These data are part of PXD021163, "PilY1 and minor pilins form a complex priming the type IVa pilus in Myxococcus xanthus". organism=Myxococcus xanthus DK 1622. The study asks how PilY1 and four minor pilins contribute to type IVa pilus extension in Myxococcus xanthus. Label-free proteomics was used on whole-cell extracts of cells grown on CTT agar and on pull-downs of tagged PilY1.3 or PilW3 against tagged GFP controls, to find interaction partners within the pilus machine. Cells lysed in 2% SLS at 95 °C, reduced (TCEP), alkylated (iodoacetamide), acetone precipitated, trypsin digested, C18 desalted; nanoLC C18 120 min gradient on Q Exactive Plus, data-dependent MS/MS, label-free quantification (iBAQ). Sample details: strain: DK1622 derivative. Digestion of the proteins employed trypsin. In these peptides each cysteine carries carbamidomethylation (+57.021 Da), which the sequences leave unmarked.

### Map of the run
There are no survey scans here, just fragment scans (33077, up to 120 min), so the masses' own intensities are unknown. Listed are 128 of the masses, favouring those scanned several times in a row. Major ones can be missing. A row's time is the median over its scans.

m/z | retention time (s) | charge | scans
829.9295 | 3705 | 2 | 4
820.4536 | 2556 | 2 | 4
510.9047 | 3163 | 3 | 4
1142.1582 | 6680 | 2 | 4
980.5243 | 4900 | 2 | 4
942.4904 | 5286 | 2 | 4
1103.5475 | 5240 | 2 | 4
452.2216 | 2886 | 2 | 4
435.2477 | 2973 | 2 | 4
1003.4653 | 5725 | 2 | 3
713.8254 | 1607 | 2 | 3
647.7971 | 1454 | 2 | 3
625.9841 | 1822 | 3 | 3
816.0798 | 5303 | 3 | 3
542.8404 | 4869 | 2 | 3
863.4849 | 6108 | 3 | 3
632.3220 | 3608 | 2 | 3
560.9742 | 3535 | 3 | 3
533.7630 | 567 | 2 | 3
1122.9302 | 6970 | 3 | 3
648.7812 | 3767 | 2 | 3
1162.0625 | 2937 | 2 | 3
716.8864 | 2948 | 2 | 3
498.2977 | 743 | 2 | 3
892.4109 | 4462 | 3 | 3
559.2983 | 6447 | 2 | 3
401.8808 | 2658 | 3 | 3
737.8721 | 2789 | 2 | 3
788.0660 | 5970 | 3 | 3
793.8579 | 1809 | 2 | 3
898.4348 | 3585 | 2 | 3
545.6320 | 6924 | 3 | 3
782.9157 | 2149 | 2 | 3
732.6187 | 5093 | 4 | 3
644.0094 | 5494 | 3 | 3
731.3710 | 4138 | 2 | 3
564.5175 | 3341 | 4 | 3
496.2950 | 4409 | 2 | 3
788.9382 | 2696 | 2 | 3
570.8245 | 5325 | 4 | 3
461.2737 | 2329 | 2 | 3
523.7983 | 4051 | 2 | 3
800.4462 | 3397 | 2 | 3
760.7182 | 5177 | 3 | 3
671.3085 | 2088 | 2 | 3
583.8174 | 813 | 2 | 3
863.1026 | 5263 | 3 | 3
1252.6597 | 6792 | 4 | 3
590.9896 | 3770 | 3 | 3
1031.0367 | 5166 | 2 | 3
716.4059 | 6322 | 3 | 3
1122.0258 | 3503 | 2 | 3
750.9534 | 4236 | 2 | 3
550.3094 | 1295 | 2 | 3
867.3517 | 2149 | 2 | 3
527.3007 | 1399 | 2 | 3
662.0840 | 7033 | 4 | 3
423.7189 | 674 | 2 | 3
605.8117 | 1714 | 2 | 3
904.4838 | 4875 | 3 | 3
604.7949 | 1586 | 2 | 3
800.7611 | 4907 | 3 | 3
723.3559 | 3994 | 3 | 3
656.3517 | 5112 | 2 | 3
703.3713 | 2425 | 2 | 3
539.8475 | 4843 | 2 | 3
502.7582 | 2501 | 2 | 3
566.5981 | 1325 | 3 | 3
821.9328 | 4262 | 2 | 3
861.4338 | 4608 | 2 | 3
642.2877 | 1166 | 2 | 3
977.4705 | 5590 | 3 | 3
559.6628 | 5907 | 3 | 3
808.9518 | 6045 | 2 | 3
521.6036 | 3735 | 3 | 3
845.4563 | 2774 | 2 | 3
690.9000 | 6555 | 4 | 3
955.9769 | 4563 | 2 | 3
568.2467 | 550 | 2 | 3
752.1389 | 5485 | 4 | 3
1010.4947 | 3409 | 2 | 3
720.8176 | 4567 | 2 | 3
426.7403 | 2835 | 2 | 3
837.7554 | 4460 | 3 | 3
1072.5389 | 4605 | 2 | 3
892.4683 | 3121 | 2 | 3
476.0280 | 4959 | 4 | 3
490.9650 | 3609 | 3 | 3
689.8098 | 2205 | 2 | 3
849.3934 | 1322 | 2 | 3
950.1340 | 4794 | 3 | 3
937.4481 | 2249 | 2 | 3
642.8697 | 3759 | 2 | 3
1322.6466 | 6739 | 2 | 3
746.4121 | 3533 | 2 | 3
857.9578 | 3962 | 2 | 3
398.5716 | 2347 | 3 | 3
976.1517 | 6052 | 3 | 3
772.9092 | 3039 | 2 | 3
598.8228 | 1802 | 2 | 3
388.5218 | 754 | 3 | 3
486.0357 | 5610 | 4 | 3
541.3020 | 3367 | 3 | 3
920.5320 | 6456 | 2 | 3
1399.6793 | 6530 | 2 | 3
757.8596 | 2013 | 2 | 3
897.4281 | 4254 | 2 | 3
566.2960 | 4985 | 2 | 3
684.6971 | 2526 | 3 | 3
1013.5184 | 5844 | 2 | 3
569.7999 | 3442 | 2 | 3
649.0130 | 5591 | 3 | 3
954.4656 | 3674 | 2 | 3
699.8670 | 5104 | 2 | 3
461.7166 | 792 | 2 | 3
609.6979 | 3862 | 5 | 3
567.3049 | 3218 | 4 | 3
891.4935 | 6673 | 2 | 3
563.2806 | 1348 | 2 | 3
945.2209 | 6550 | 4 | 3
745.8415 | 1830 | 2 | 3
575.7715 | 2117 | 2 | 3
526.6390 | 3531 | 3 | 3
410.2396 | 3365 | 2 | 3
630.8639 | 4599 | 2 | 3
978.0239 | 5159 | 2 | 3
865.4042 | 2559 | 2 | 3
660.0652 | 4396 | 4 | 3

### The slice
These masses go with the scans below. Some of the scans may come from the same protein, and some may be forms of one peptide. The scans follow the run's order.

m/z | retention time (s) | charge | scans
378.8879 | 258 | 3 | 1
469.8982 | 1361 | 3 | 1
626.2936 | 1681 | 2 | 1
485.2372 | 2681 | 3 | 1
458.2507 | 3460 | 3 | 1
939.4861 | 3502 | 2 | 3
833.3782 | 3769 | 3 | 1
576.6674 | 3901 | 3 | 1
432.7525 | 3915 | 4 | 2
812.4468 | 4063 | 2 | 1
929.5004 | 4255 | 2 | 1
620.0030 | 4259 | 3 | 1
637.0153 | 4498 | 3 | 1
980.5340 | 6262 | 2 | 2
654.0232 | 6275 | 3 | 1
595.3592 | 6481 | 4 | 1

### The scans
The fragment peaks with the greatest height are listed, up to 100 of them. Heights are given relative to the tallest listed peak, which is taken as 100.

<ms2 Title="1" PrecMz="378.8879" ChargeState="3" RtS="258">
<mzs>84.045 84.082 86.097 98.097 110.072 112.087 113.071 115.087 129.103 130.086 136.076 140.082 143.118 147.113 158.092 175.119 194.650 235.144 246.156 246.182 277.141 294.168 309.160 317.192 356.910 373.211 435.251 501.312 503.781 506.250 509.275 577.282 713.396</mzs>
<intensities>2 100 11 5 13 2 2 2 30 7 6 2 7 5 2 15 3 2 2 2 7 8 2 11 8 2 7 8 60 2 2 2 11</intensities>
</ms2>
Peptide call: KHRPDAIAAR, secure
Marked peaks: 84.082 is immonium K-NH3, 86.097 is immonium L/I, 110.072 is immonium H, 112.087 is immonium R-NH3, 158.092 is y1-NH3, 175.119 is y1, 246.156 is y2, 294.168 is int(HR), 309.160 is b5-NH3++, 317.192 is y3, 373.211 is precursor-NH3+++, 435.251 is y8++, 501.312 is y5, 503.781 is y9++, 506.250 is int(HRPD), 713.396 is y7

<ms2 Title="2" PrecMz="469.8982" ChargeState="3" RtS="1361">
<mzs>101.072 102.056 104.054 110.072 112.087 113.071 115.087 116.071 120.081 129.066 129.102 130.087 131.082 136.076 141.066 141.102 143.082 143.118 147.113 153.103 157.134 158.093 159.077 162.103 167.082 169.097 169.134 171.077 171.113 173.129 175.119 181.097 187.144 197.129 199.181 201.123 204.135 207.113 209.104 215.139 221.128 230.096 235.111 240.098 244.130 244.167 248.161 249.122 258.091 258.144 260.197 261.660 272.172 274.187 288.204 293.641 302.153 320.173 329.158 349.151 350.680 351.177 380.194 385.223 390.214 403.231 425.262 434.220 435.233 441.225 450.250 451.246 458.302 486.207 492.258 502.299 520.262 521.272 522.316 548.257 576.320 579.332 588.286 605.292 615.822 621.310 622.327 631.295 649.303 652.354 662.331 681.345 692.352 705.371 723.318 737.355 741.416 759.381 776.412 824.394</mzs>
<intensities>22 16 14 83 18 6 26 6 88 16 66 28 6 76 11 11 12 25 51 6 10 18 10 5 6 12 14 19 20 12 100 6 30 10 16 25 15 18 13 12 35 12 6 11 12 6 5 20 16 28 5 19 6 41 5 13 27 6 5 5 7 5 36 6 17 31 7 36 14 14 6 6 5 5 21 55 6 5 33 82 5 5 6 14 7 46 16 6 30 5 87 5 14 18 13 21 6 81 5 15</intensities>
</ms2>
Peptide call: RYGGNTPCVEVR, secure
Marked peaks: 102.056 is immonium E, 112.087 is immonium R-NH3, 136.076 is immonium Y, 158.093 is y1-NH3, 175.119 is y1, 274.187 is y2, 320.173 is b2, 380.194 is y6++, 385.223 is y3-H2O, 403.231 is y3, 434.220 is b4, 502.299 is y4, 520.262 is a5, 548.257 is b5, 621.310 is a6, 631.295 is b6-H2O, 649.303 is b6, 662.331 is y5, 759.381 is y6

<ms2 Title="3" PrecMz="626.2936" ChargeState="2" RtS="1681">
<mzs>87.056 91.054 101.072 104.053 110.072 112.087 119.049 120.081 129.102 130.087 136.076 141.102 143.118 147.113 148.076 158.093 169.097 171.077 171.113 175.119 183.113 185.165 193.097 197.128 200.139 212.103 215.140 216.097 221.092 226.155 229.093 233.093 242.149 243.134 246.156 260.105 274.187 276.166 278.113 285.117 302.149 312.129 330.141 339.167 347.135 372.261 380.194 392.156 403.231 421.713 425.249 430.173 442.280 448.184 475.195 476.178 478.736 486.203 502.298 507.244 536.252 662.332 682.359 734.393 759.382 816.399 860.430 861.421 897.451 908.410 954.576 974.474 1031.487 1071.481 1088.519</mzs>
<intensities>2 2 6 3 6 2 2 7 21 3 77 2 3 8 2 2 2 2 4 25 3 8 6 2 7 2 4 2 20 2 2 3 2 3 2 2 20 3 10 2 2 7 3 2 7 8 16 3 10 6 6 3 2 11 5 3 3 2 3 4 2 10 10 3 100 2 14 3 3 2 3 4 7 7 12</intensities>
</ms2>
Compared with scan 2, the neutral mass is about 156.10 Da lighter. Recurring here: that scan's y1, y2, y3, y4, y5, y6 and y6++. Shifted by that mass: that scan's b4 to 278.113 (b3 here), b5 to 392.156 (b4 here).
Peptide call: YGGNTPCVEVR, secure
Marked peaks: 87.056 is immonium N, 112.087 is immonium R-NH3, 136.076 is immonium Y, 158.093 is y1-NH3, 175.119 is y1, 193.097 is a2, 216.097 is int(NT), 221.092 is b2, 229.093 is int(GGN), 260.105 is b3-H2O, 274.187 is y2, 278.113 is b3, 330.141 is int(GGNT), 380.194 is y6++, 392.156 is b4, 403.231 is y3, 421.713 is y7-H2O++, 475.195 is b5-H2O, 476.178 is b5-NH3, 478.736 is y8-H2O++, 486.203 is int(PCVE), 502.298 is y4, 507.244 is y9-H2O++, 536.252 is y10-NH3++, 662.332 is y5, 759.382 is y6, 860.430 is y7, 974.474 is y8, 1031.487 is y9, 1071.481 is y10-NH3, 1088.519 is y10

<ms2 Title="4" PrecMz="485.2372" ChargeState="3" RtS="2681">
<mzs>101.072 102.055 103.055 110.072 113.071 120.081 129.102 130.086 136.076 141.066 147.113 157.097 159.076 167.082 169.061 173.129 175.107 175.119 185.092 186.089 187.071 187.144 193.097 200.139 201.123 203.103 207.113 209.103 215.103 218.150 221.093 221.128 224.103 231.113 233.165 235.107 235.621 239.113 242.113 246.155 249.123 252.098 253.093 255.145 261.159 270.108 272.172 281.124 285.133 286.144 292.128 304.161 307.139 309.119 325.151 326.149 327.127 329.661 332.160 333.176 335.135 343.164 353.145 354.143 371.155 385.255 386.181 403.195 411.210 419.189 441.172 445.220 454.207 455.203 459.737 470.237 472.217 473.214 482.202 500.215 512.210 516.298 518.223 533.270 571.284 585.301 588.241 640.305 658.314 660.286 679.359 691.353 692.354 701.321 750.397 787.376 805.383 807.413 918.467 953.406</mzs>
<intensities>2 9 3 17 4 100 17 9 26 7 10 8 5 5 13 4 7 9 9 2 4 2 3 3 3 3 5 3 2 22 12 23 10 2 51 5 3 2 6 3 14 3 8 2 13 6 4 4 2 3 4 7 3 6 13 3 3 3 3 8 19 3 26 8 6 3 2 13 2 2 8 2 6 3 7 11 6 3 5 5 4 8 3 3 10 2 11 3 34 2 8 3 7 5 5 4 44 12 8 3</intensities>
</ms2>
Peptide call: EGTTFIFSTHDAK, secure
Marked peaks: 102.055 is a1, 110.072 is immonium H, 120.081 is immonium F, 129.102 is y1-H2O, 130.086 is y1-NH3, 147.113 is y1, 159.076 is a2, 169.061 is b2-H2O, 175.107 is int(TT-CO), 185.092 is int(TT-H2O), 187.071 is b2, 200.139 is y2-H2O, 201.123 is y2-NH3, 203.103 is int(TT), 207.113 is int(FS-CO), 218.150 is y2, 221.128 is int(TF-CO), 231.113 is int(TF-H2O), 233.165 is int(FI-CO), 235.107 is int(FS), 235.621 is y4++, 239.113 is int(TH), 249.123 is int(TF), 253.093 is int(HD), 261.159 is int(FI), 270.108 is b3-H2O, 286.144 is y5++, 329.661 is y6++, 333.176 is y3, 354.143 is int(THD), 371.155 is b4-H2O, 403.195 is y7++, 441.172 is int(STHD), 459.737 is y8++, 470.237 is y4, 473.214 is int(FSTH), 518.223 is b5-H2O, 533.270 is y9++, 571.284 is y5, 640.305 is y6-H2O, 658.314 is y6, 787.376 is y7-H2O, 805.383 is y7, 918.467 is y8
Further peaks fit a co-eluting peptide: YGAYMLPR (2+, m/z 485.75): 175.119 is y1, 221.093 is b2, 272.172 is y2, 292.128 is b3, 385.255 is y3, 516.298 is y4, 679.359 is y5, 750.397 is y6, 807.413 is y7

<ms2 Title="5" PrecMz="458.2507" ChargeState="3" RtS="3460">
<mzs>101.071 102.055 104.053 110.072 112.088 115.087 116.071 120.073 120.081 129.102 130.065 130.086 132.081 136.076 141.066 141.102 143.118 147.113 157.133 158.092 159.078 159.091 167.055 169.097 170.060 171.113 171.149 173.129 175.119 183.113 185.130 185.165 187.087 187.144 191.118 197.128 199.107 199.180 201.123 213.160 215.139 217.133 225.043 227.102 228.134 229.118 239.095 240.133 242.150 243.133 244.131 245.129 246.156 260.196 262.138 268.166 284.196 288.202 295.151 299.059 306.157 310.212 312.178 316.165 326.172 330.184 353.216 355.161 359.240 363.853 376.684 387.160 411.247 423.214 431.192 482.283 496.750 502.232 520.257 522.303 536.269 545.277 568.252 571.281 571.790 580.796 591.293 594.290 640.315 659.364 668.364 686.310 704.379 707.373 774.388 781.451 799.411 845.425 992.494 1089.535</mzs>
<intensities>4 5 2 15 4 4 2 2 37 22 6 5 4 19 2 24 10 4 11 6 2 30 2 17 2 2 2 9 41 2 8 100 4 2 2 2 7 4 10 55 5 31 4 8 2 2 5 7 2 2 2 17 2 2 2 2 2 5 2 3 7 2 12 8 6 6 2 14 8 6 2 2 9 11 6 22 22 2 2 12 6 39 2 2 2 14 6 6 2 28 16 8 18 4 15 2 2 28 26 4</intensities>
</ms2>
Peptide call: VLAPFADHYALR, secure
Marked peaks: 110.072 is immonium H, 112.088 is immonium R-NH3, 120.081 is immonium F, 136.076 is immonium Y, 141.102 is int(AP-CO), 157.133 is int(LA-CO), 158.092 is y1-NH3, 169.097 is int(AP), 175.119 is y1, 185.130 is int(LA), 185.165 is a2, 213.160 is b2, 217.133 is int(PF-CO), 245.129 is int(PF), 284.196 is b3, 288.202 is y2, 316.165 is int(APF), 330.184 is y5++, 359.240 is y3, 363.853 is y9+++, 423.214 is y7++, 431.192 is int(PFAD), 496.750 is y8++, 522.303 is y4, 536.269 is y9-H2O++, 545.277 is y9++, 568.252 is int(PFADH), 571.790 is y10-H2O++, 580.796 is y10++, 659.364 is y5, 774.388 is y6, 845.425 is y7, 992.494 is y8

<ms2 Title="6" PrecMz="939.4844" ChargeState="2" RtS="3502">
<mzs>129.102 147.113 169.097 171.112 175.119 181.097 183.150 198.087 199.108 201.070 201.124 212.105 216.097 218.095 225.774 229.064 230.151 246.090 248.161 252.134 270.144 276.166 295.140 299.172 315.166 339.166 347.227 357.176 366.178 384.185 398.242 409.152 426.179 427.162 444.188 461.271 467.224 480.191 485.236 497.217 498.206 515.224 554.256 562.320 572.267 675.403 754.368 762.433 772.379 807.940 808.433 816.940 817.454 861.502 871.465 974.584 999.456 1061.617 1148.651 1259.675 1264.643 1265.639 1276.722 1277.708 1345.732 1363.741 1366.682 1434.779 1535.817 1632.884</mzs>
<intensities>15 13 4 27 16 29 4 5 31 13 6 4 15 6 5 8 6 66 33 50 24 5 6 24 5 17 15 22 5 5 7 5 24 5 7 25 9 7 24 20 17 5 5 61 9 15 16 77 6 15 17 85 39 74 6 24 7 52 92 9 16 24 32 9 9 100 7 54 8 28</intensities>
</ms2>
Peptide call: MNPTASQSSIVSITNVTK, secure
Marked peaks: 129.102 is y1-H2O, 147.113 is y1, 171.112 is int(PT-CO), 181.097 is int(PT-H2O), 198.087 is int(SQ-H2O), 199.108 is int(PT), 201.124 is int(SI), 216.097 is int(SQ), 218.095 is a2, 229.064 is b2-NH3, 230.151 is y2-H2O, 246.090 is b2, 248.161 is y2, 252.134 is int(PTA-H2O), 270.144 is int(PTA), 315.166 is int(TNV), 347.227 is y3, 357.176 is int(PTAS), 384.185 is int(NPTA), 426.179 is b4-H2O, 427.162 is b4-NH3, 444.188 is b4, 461.271 is y4, 485.236 is int(PTASQ), 497.217 is b5-H2O, 498.206 is b5-NH3, 515.224 is b5, 562.320 is y5, 572.267 is int(PTASQS), 675.403 is y6, 762.433 is y7, 807.940 is y16-H2O++, 808.433 is y16-NH3++, 816.940 is y16++, 861.502 is y8, 974.584 is y9, 999.456 is b10-H2O, 1061.617 is y10, 1148.651 is y11, 1259.675 is y12-NH3, 1276.722 is y12, 1345.732 is y13-H2O, 1363.741 is y13, 1434.779 is y14, 1535.817 is y15, 1632.884 is y16

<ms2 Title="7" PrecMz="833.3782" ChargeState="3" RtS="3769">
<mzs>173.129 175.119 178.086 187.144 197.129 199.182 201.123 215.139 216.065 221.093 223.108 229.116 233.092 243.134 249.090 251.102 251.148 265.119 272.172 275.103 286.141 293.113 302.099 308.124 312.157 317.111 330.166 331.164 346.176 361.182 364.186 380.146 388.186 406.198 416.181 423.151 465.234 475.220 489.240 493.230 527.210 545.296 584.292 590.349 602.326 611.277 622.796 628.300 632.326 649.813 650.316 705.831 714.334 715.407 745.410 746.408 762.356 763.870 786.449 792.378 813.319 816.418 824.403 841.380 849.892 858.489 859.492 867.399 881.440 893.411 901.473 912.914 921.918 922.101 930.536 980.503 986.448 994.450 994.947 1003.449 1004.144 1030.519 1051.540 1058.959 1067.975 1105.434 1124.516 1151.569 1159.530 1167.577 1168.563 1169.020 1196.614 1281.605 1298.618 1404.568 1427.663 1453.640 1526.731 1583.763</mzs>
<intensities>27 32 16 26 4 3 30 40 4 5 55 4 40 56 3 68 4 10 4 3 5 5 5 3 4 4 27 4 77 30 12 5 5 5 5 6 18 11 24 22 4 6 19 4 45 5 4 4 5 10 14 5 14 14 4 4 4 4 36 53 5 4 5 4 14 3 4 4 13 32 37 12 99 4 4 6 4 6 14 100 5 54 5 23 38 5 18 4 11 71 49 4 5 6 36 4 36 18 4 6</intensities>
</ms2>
Peptide call: YSLEYGSDGVEMHEDAILQGER, secure
Marked peaks: 173.129 is int(SL-CO), 175.119 is y1, 201.123 is int(SL), 215.139 is int(LE-CO), 221.093 is int(YG), 223.108 is a2, 233.092 is b2-H2O, 243.134 is int(LE), 251.102 is b2, 265.119 is int(EY-CO), 275.103 is int(EY-H2O), 286.141 is int(GVE), 293.113 is int(EY), 308.124 is int(YGS), 312.157 is int(SLE-H2O), 317.111 is int(GSDG), 330.166 is int(SLE), 346.176 is b3-H2O, 361.182 is y3, 364.186 is b3, 388.186 is int(LEY-H2O), 406.198 is int(LEY), 423.151 is int(YGSD), 465.234 is a4, 475.220 is b4-H2O, 489.240 is y4, 493.230 is b4, 584.292 is y10++, 602.326 is y5, 649.813 is y11++, 650.316 is y11++ isotope, 714.334 is y12++, 715.407 is y6, 763.870 is y13++, 786.449 is y7, 792.378 is y14++, 841.380 is y15-NH3++, 849.892 is y15++, 893.411 is y16++, 901.473 is y8, 912.914 is y17-H2O++, 921.918 is y17++, 994.450 is y18-H2O++, 994.947 is y18-NH3++, 1003.449 is y18++, 1030.519 is y9, 1058.959 is y19-H2O++, 1067.975 is y19++, 1124.516 is y20++, 1159.530 is y21-NH3++, 1167.577 is y10, 1281.605 is y11-NH3, 1298.618 is y11, 1427.663 is y12, 1526.731 is y13, 1583.763 is y14

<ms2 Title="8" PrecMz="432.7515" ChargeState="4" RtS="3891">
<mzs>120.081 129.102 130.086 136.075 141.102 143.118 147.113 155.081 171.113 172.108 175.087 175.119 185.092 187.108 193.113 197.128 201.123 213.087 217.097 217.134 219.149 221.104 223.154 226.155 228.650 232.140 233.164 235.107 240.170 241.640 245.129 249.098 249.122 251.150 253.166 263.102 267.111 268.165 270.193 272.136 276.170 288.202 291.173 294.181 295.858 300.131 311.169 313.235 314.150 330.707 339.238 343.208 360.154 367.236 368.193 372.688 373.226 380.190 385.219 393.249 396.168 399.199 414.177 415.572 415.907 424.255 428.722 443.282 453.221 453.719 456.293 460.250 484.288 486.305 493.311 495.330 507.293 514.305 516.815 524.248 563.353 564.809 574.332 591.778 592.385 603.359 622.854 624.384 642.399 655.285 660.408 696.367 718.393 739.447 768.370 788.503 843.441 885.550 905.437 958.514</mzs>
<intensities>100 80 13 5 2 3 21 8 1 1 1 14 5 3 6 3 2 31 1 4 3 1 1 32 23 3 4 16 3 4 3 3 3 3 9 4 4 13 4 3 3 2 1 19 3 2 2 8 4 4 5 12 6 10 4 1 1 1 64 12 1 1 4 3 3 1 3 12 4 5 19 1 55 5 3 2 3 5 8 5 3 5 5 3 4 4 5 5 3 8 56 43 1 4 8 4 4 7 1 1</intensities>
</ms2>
Peptide call: LRDVPDFPKPGIVFK, secure
Marked peaks: 120.081 is immonium F, 129.102 is y1-H2O, 130.086 is y1-NH3, 143.118 is int(GI-CO), 147.113 is y1, 155.081 is int(PG), 171.113 is int(GI), 185.092 is int(PD-CO), 193.113 is b3++, 197.128 is y3++, 213.087 is int(PD), 217.134 is int(FP-CO), 226.155 is int(PK), 235.107 is int(DF-CO), 245.129 is int(FP), 253.166 is b2-NH3, 263.102 is int(DF), 268.165 is int(PGI), 270.193 is b2, 272.136 is int(RD), 276.170 is y2-H2O, 291.173 is b5++, 294.181 is y2, 295.858 is y8+++, 330.707 is y6++, 360.154 is int(PDF), 367.236 is int(PGIV), 368.193 is b3-NH3, 373.226 is int(FPK), 385.219 is b3, 393.249 is y3, 415.572 is y11+++, 415.907 is y11+++ isotope, 443.282 is y8++, 456.293 is a4, 484.288 is b4, 493.311 is int(PKPGI), 514.305 is int(PGIVF), 516.815 is y9++, 563.353 is y5, 574.332 is y10++, 592.385 is int(PKPGIV), 622.854 is y11++, 660.408 is y6, 696.367 is b6, 788.503 is y7, 843.441 is b7, 885.550 is y8

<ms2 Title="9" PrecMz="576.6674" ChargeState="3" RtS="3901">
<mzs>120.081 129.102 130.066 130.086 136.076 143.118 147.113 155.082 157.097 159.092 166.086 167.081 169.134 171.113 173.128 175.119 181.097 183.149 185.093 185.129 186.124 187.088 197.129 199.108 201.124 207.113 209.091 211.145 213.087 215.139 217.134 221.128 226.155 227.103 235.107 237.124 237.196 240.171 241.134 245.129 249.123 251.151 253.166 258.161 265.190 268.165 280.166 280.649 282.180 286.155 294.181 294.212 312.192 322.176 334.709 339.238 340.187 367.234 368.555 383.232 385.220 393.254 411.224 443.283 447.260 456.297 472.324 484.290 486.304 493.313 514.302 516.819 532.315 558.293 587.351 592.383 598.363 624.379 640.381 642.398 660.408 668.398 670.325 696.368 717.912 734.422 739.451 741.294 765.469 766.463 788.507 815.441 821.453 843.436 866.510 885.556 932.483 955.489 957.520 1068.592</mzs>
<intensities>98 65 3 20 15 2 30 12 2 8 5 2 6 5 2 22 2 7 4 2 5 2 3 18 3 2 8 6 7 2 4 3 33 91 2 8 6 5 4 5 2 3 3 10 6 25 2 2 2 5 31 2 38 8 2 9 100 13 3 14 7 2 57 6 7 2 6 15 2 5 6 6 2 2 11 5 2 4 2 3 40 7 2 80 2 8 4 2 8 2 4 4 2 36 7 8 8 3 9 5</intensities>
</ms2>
The same neutral mass as scan 8, at another charge and at about the same time. Shared peaks include that scan's y2, y3, y3++, y6, y7, y8, y8++ and y9++.
Peptide call: LRDVPDFPKPGIVFK, secure
Marked peaks: 120.081 is immonium F, 129.102 is y1-H2O, 130.086 is y1-NH3, 147.113 is y1, 197.129 is y3++, 253.166 is b2-NH3, 268.165 is int(PGI), 282.180 is y5++, 294.181 is y2, 367.234 is int(PGIV), 385.220 is b3, 393.254 is y3, 443.283 is y8++, 456.297 is a4, 484.290 is b4, 493.313 is int(PKPGI), 514.302 is int(PGIVF), 516.819 is y9++, 592.383 is int(PKPGIV), 660.408 is y6, 696.368 is b6, 717.912 is b13++, 788.507 is y7, 815.441 is a7, 843.436 is b7, 885.556 is y8, 1068.592 is b9

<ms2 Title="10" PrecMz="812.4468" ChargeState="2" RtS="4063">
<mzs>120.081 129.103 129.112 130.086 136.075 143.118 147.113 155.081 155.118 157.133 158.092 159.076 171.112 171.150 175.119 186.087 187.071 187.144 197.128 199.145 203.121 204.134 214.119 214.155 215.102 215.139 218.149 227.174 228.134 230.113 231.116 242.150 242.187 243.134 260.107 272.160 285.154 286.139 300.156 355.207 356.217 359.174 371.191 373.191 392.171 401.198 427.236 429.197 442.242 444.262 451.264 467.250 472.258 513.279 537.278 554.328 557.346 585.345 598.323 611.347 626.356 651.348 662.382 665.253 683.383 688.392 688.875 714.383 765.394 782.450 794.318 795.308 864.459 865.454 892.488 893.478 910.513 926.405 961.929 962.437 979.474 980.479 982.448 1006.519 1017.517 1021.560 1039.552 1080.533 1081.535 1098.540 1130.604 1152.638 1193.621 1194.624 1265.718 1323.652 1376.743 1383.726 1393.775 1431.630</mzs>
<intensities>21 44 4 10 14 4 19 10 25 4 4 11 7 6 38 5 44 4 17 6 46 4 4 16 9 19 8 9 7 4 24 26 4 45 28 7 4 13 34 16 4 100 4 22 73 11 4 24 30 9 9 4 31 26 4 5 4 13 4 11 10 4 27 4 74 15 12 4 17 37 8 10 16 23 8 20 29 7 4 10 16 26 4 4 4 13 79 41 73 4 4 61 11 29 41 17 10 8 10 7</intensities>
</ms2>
Peptide call: VMQLLEQVGLASHAK, secure
Marked peaks: 129.103 is y1-H2O, 130.086 is y1-NH3, 143.118 is int(GL-CO), 147.113 is y1, 159.076 is int(AS), 171.112 is int(GL), 203.121 is a2, 214.155 is int(QL-CO), 215.139 is int(LE-CO), 218.149 is y2, 227.174 is int(LL), 228.134 is int(QV), 231.116 is b2, 242.150 is int(QL), 243.134 is int(LE), 260.107 is int(MQ), 272.160 is int(LAS), 285.154 is int(QVG), 355.207 is y3, 356.217 is int(LLE), 359.174 is b3, 371.191 is int(LEQ), 373.191 is int(MQL), 442.242 is y4, 444.262 is a4, 472.258 is b4, 513.279 is y5, 557.346 is a5, 585.345 is b5, 626.356 is y6, 683.383 is y7, 688.392 is y13-H2O++, 688.875 is y13-NH3++, 714.383 is b6, 782.450 is y8, 892.488 is y9-H2O, 893.478 is y9-NH3, 910.513 is y9, 1039.552 is y10, 1152.638 is y11, 1265.718 is y12, 1376.743 is y13-NH3, 1393.775 is y13
Further peaks fit a co-eluting peptide: GELEITDVNAEYLR (2+, m/z 811.41): 175.119 is y1, 187.071 is b2, 300.156 is b3, 429.197 is b4, 451.264 is y3, 651.348 is y5, 864.459 is y7, 1080.533 is y9, 1193.621 is y10

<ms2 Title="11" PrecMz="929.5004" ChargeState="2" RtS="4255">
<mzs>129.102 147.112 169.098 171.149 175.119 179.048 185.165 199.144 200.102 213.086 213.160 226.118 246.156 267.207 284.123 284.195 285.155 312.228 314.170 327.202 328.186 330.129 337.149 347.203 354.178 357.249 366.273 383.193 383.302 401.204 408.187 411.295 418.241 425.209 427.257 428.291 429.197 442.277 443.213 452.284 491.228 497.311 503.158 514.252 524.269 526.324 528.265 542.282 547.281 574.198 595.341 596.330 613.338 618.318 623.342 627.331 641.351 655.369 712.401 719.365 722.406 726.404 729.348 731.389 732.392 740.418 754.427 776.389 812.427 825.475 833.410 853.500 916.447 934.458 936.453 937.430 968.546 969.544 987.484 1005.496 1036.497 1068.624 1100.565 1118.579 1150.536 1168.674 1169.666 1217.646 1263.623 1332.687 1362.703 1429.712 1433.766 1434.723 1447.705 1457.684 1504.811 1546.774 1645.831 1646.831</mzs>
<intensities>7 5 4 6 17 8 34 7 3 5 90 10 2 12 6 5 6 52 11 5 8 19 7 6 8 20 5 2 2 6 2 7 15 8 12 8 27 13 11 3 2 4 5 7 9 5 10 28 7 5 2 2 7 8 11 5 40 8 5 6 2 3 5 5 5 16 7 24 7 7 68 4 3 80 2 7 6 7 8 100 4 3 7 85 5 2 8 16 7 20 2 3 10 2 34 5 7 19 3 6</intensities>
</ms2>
Peptide call: VLVVDDVLATGGTAEATAR, secure
Marked peaks: 171.149 is int(VV-CO), 175.119 is y1, 185.165 is a2, 199.144 is int(VV), 213.160 is b2, 246.156 is y2, 284.195 is int(VLA), 312.228 is b3, 314.170 is int(VVD), 328.186 is int(DVL), 330.129 is int(VDD), 347.203 is y3, 383.302 is a4, 411.295 is b4, 418.241 is y4, 427.257 is int(LVVD), 429.197 is int(VVDD), 443.213 is int(DDVL), 526.324 is b5, 547.281 is y5, 618.318 is y6, 623.342 is b6-H2O, 641.351 is b6, 719.365 is y7, 722.406 is b7-H2O, 740.418 is b7, 776.389 is y8, 833.410 is y9, 853.500 is b8, 916.447 is y10-H2O, 934.458 is y10, 987.484 is y11-H2O, 1005.496 is y11, 1100.565 is y12-H2O, 1118.579 is y12, 1217.646 is y13, 1447.705 is y15, 1546.774 is y16, 1645.831 is y17

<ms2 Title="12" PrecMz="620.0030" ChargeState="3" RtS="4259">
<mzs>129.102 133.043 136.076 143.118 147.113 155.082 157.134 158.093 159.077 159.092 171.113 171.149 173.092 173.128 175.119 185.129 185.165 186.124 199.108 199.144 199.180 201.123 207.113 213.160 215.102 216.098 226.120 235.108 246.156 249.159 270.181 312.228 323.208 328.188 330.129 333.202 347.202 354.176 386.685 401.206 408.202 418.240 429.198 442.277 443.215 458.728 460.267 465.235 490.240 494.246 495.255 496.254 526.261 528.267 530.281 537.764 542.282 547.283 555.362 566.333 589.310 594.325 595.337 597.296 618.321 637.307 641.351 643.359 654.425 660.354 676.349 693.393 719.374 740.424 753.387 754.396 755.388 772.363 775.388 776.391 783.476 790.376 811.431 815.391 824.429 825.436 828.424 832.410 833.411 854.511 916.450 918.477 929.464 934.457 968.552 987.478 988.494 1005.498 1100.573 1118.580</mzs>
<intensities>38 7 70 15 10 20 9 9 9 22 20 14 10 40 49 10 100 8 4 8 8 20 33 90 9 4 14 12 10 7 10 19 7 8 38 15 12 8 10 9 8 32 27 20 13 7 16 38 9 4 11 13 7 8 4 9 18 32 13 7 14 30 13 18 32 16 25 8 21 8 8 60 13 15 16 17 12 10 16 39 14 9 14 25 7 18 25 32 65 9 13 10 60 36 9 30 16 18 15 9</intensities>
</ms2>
The same neutral mass as scan 11, at another charge and at about the same time. Recurring here: scan 11's y5, y6, y7, y8, y9, y10, y11 and y12.
Peptide call: VLVVDDVLATGGTAEATAR, secure
Marked peaks: 158.093 is y1-NH3, 175.119 is y1, 185.165 is a2, 213.160 is b2, 216.098 is int(TGG), 246.156 is y2, 312.228 is b3, 328.188 is int(DVL), 330.129 is int(VDD), 347.202 is y3, 408.202 is y9-H2O++, 418.240 is y4, 429.198 is int(VVDD), 443.215 is int(DDVL), 458.728 is y10-H2O++, 494.246 is y11-H2O++, 547.283 is y5, 618.321 is y6, 641.351 is b6, 719.374 is y7, 740.424 is b7, 776.391 is y8, 833.411 is y9, 916.450 is y10-H2O, 934.457 is y10, 987.478 is y11-H2O, 1005.498 is y11, 1100.573 is y12-H2O, 1118.580 is y12
Further peaks fit a co-eluting peptide: SIQDKPFTIAGVTFSSR (3+, m/z 618.66): 201.123 is b2, 496.254 is y4, 597.296 is y5, 753.387 is y7, 824.429 is y8

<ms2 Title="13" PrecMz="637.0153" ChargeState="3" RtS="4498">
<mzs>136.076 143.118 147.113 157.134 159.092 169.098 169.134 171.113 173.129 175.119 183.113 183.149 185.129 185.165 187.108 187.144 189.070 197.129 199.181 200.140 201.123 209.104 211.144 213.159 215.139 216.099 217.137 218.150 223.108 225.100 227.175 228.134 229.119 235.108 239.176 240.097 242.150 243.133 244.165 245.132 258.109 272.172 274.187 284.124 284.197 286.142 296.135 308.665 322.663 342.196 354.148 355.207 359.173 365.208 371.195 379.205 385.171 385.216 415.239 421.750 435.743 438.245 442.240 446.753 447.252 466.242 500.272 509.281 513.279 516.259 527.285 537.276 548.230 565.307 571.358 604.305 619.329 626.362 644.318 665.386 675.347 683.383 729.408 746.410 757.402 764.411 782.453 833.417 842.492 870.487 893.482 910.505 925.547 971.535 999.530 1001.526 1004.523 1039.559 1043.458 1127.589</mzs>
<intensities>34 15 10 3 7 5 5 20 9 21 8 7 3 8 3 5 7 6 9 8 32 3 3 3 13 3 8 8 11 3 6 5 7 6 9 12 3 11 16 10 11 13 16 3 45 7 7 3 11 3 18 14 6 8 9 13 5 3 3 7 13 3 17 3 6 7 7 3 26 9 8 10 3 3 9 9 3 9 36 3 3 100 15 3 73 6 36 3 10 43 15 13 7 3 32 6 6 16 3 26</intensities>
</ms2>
Against scan 10, the neutral mass is about 285.15 Da heavier. Shared peaks include scan 10's y3, y4, y5, y6, y7, y8, y9 and y10. Shifted by that mass: that scan's b2 to 516.259 (b4 here), b3 to 644.318 (b5 here), b4 to 757.402 (b6 here), b5 to 870.487 (b7 here), b6 to 999.530 (b8 here).
Peptide call: ERVMQLLEQVGLASHAK, probable
Marked peaks: 143.118 is int(GL-CO), 147.113 is y1, 157.134 is int(LA-CO), 171.113 is int(GL), 185.129 is int(LA), 199.181 is int(LL-CO), 200.140 is y2-H2O, 201.123 is y2-NH3, 209.104 is int(HA), 215.139 is int(LE-CO), 218.150 is y2, 225.100 is int(SH), 227.175 is int(LL), 228.134 is int(QV), 240.097 is int(EQ-H2O), 242.150 is int(QL), 243.133 is int(LE), 258.109 is int(EQ), 296.135 is int(ASH), 322.663 is b5++, 342.196 is y7++, 355.207 is y3, 359.173 is int(VMQ), 371.195 is int(LEQ), 379.205 is b6++, 385.216 is b3, 435.743 is b7++, 442.240 is y4, 446.753 is y9-H2O++, 500.272 is b8++, 513.279 is y5, 516.259 is b4, 626.362 is y6, 644.318 is b5, 683.383 is y7, 729.408 is a6, 757.402 is b6, 782.453 is y8, 842.492 is a7, 870.487 is b7, 893.482 is y9-NH3, 910.505 is y9, 971.535 is a8, 999.530 is b8, 1039.559 is y10, 1127.589 is b9

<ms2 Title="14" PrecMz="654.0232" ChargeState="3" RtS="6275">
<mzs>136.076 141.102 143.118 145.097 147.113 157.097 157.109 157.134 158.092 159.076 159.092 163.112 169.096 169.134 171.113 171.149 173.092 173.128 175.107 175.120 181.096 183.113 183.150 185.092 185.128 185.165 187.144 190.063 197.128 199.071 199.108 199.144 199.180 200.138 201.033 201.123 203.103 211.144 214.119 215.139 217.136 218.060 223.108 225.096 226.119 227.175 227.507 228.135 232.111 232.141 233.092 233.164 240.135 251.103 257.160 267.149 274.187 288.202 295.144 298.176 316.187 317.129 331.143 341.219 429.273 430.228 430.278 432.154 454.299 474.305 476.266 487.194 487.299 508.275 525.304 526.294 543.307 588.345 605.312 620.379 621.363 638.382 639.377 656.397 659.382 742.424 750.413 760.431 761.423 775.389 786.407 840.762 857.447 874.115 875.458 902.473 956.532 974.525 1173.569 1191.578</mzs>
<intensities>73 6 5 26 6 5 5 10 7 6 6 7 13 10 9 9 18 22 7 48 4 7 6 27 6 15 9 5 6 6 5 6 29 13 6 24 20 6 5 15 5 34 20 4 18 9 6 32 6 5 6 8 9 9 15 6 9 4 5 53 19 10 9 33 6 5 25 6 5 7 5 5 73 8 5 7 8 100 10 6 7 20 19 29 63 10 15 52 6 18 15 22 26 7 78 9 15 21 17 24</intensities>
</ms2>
Peptide call: TTLLNLIGCVDTATGGVVR, secure
Marked peaks: 143.118 is int(IG-CO), 145.097 is int(TA-CO), 157.097 is int(GV), 157.109 is y1-H2O, 158.092 is y1-NH3, 159.076 is int(TG), 171.113 is int(IG), 171.149 is int(VV-CO), 173.092 is int(TA), 175.107 is a2, 175.120 is y1, 185.092 is b2-H2O, 187.144 is int(TL-CO), 190.063 is int(GC-CO), 197.128 is int(TL-H2O), 199.144 is int(VV), 199.180 is int(LL-CO), 200.138 is int(LN-CO), 203.103 is b2, 214.119 is int(GGV), 215.139 is int(TL), 218.060 is int(GC), 227.175 is int(LL), 228.135 is int(LN), 257.160 is y2-NH3, 274.187 is y2, 298.176 is b3-H2O, 316.187 is b3, 317.129 is int(GCV), 331.143 is int(IGC), 341.219 is int(LLN), 429.273 is b4, 430.278 is y4, 432.154 is int(GCVD), 454.299 is int(LLNL), 487.299 is y5, 525.304 is b5-H2O, 588.345 is y6, 638.382 is b6-H2O, 639.377 is b6-NH3, 656.397 is b6, 659.382 is y7, 742.424 is y8-H2O, 760.431 is y8, 857.447 is y9-H2O, 875.458 is y9, 974.525 is y10, 1173.569 is y12-H2O, 1191.578 is y12

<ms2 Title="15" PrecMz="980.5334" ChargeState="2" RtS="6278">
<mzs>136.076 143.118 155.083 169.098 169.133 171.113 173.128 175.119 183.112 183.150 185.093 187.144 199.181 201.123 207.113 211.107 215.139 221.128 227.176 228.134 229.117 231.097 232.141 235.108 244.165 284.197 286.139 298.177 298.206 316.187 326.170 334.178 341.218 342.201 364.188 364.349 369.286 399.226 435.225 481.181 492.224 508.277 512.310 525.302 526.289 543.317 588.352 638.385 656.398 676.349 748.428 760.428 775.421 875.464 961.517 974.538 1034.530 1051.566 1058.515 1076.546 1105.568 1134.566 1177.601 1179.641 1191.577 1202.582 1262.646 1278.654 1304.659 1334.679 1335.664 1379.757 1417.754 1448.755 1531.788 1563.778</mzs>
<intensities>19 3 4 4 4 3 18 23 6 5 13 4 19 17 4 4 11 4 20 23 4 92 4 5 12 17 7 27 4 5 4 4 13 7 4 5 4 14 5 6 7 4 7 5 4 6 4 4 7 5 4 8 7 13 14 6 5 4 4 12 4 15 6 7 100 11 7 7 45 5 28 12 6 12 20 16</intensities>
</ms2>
The same neutral mass as scan 14, at another charge and at about the same time. Shared peaks include that scan's b3, b6, y1, y6, y8, y9, y10 and y12.
Peptide call: TTLLNLIGCVDTATGGVVR, secure
Marked peaks: 175.119 is y1, 185.093 is b2-H2O, 284.197 is int(LIG), 298.177 is b3-H2O, 316.187 is b3, 341.218 is int(LLN), 525.302 is b5-H2O, 526.289 is b5-NH3, 543.317 is b5, 588.352 is y6, 638.385 is b6-H2O, 656.398 is b6, 760.428 is y8, 875.464 is y9, 974.538 is y10, 1134.566 is y11, 1191.577 is y12, 1304.659 is y13, 1417.754 is y14, 1531.788 is y15

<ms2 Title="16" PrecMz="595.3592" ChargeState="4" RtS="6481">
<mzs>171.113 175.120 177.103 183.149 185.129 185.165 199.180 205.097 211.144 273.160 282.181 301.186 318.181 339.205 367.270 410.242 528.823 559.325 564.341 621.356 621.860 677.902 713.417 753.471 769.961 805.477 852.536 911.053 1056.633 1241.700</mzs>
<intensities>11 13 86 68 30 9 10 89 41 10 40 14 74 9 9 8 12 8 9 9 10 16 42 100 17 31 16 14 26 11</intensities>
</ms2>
Peptide call: GFLLGAPIALALNAGFVPARKPGK, secure
Marked peaks: 171.113 is int(LG), 177.103 is a2, 183.149 is int(PI-CO), 185.129 is int(IA), 205.097 is b2, 211.144 is int(PI), 282.181 is int(API), 301.186 is y3, 318.181 is b3, 339.205 is int(LGAP), 528.823 is y10++, 559.325 is b6, 564.341 is y11++, 621.356 is y12++, 621.860 is y12++ isotope, 677.902 is y13++, 713.417 is y14++, 753.471 is y7, 769.961 is y15++, 805.477 is y16++, 852.536 is y8, 1056.633 is y10, 1241.700 is y12

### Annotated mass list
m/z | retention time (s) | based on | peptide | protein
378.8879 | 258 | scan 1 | KHRPDAIAAR | Metallo-beta-lactamase family protein (Q1D4N4)
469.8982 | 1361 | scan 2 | RYGGNTPCVEVR | Metallo-beta-lactamase family protein (Q1D4N4)
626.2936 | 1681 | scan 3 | YGGNTPCVEVR | Metallo-beta-lactamase family protein (Q1D4N4)
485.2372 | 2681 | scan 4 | EGTTFIFSTHDAK | ABC transporter, ATP-binding protein (Q1D9M3)
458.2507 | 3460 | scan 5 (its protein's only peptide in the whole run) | VLAPFADHYALR | Thioredoxin family protein (Q1D634) (rests on one peptide)
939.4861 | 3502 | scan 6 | MNPTASQSSIVSITNVTK | ABC transporter, ATP-binding protein (Q1D9M3)
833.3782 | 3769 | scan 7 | YSLEYGSDGVEMHEDAILQGER | apt
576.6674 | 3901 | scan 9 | LRDVPDFPKPGIVFK | apt
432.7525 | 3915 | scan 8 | LRDVPDFPKPGIVFK | apt
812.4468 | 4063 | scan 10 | VMQLLEQVGLASHAK | ABC transporter, ATP-binding protein (Q1D9M3)
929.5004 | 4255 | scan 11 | VLVVDDVLATGGTAEATAR | apt
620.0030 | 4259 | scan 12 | VLVVDDVLATGGTAEATAR | apt
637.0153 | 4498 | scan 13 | ERVMQLLEQVGLASHAK | ABC transporter, ATP-binding protein (Q1D9M3)
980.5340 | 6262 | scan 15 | TTLLNLIGCVDTATGGVVR | ABC transporter, ATP-binding protein (Q1D9M3)
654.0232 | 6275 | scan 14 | TTLLNLIGCVDTATGGVVR | ABC transporter, ATP-binding protein (Q1D9M3)
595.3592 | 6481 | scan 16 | GFLLGAPIALALNAGFVPARKPGK | apt

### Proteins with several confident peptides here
- Scans 1, 2 and 3: 3 peptides of Metallo-beta-lactamase family protein (MXAN_4214, Q1D4N4). These scans cover residues 23-34 and 261-270 of its 277 residues.
- Scans 4, 6, 10, 13, 14 and 15: 5 peptides of ABC transporter, ATP-binding protein (MXAN_2430, Q1D9M3). These scans cover residues 1-18, 54-72, 130-146 and 201-213 of its 247 residues.
- Scans 7, 8, 9, 11, 12 and 16: 4 peptides of Adenine phosphoribosyltransferase (apt, Q1D1H1). These scans cover residues 21-35, 73-96 and 106-146 of its 184 residues.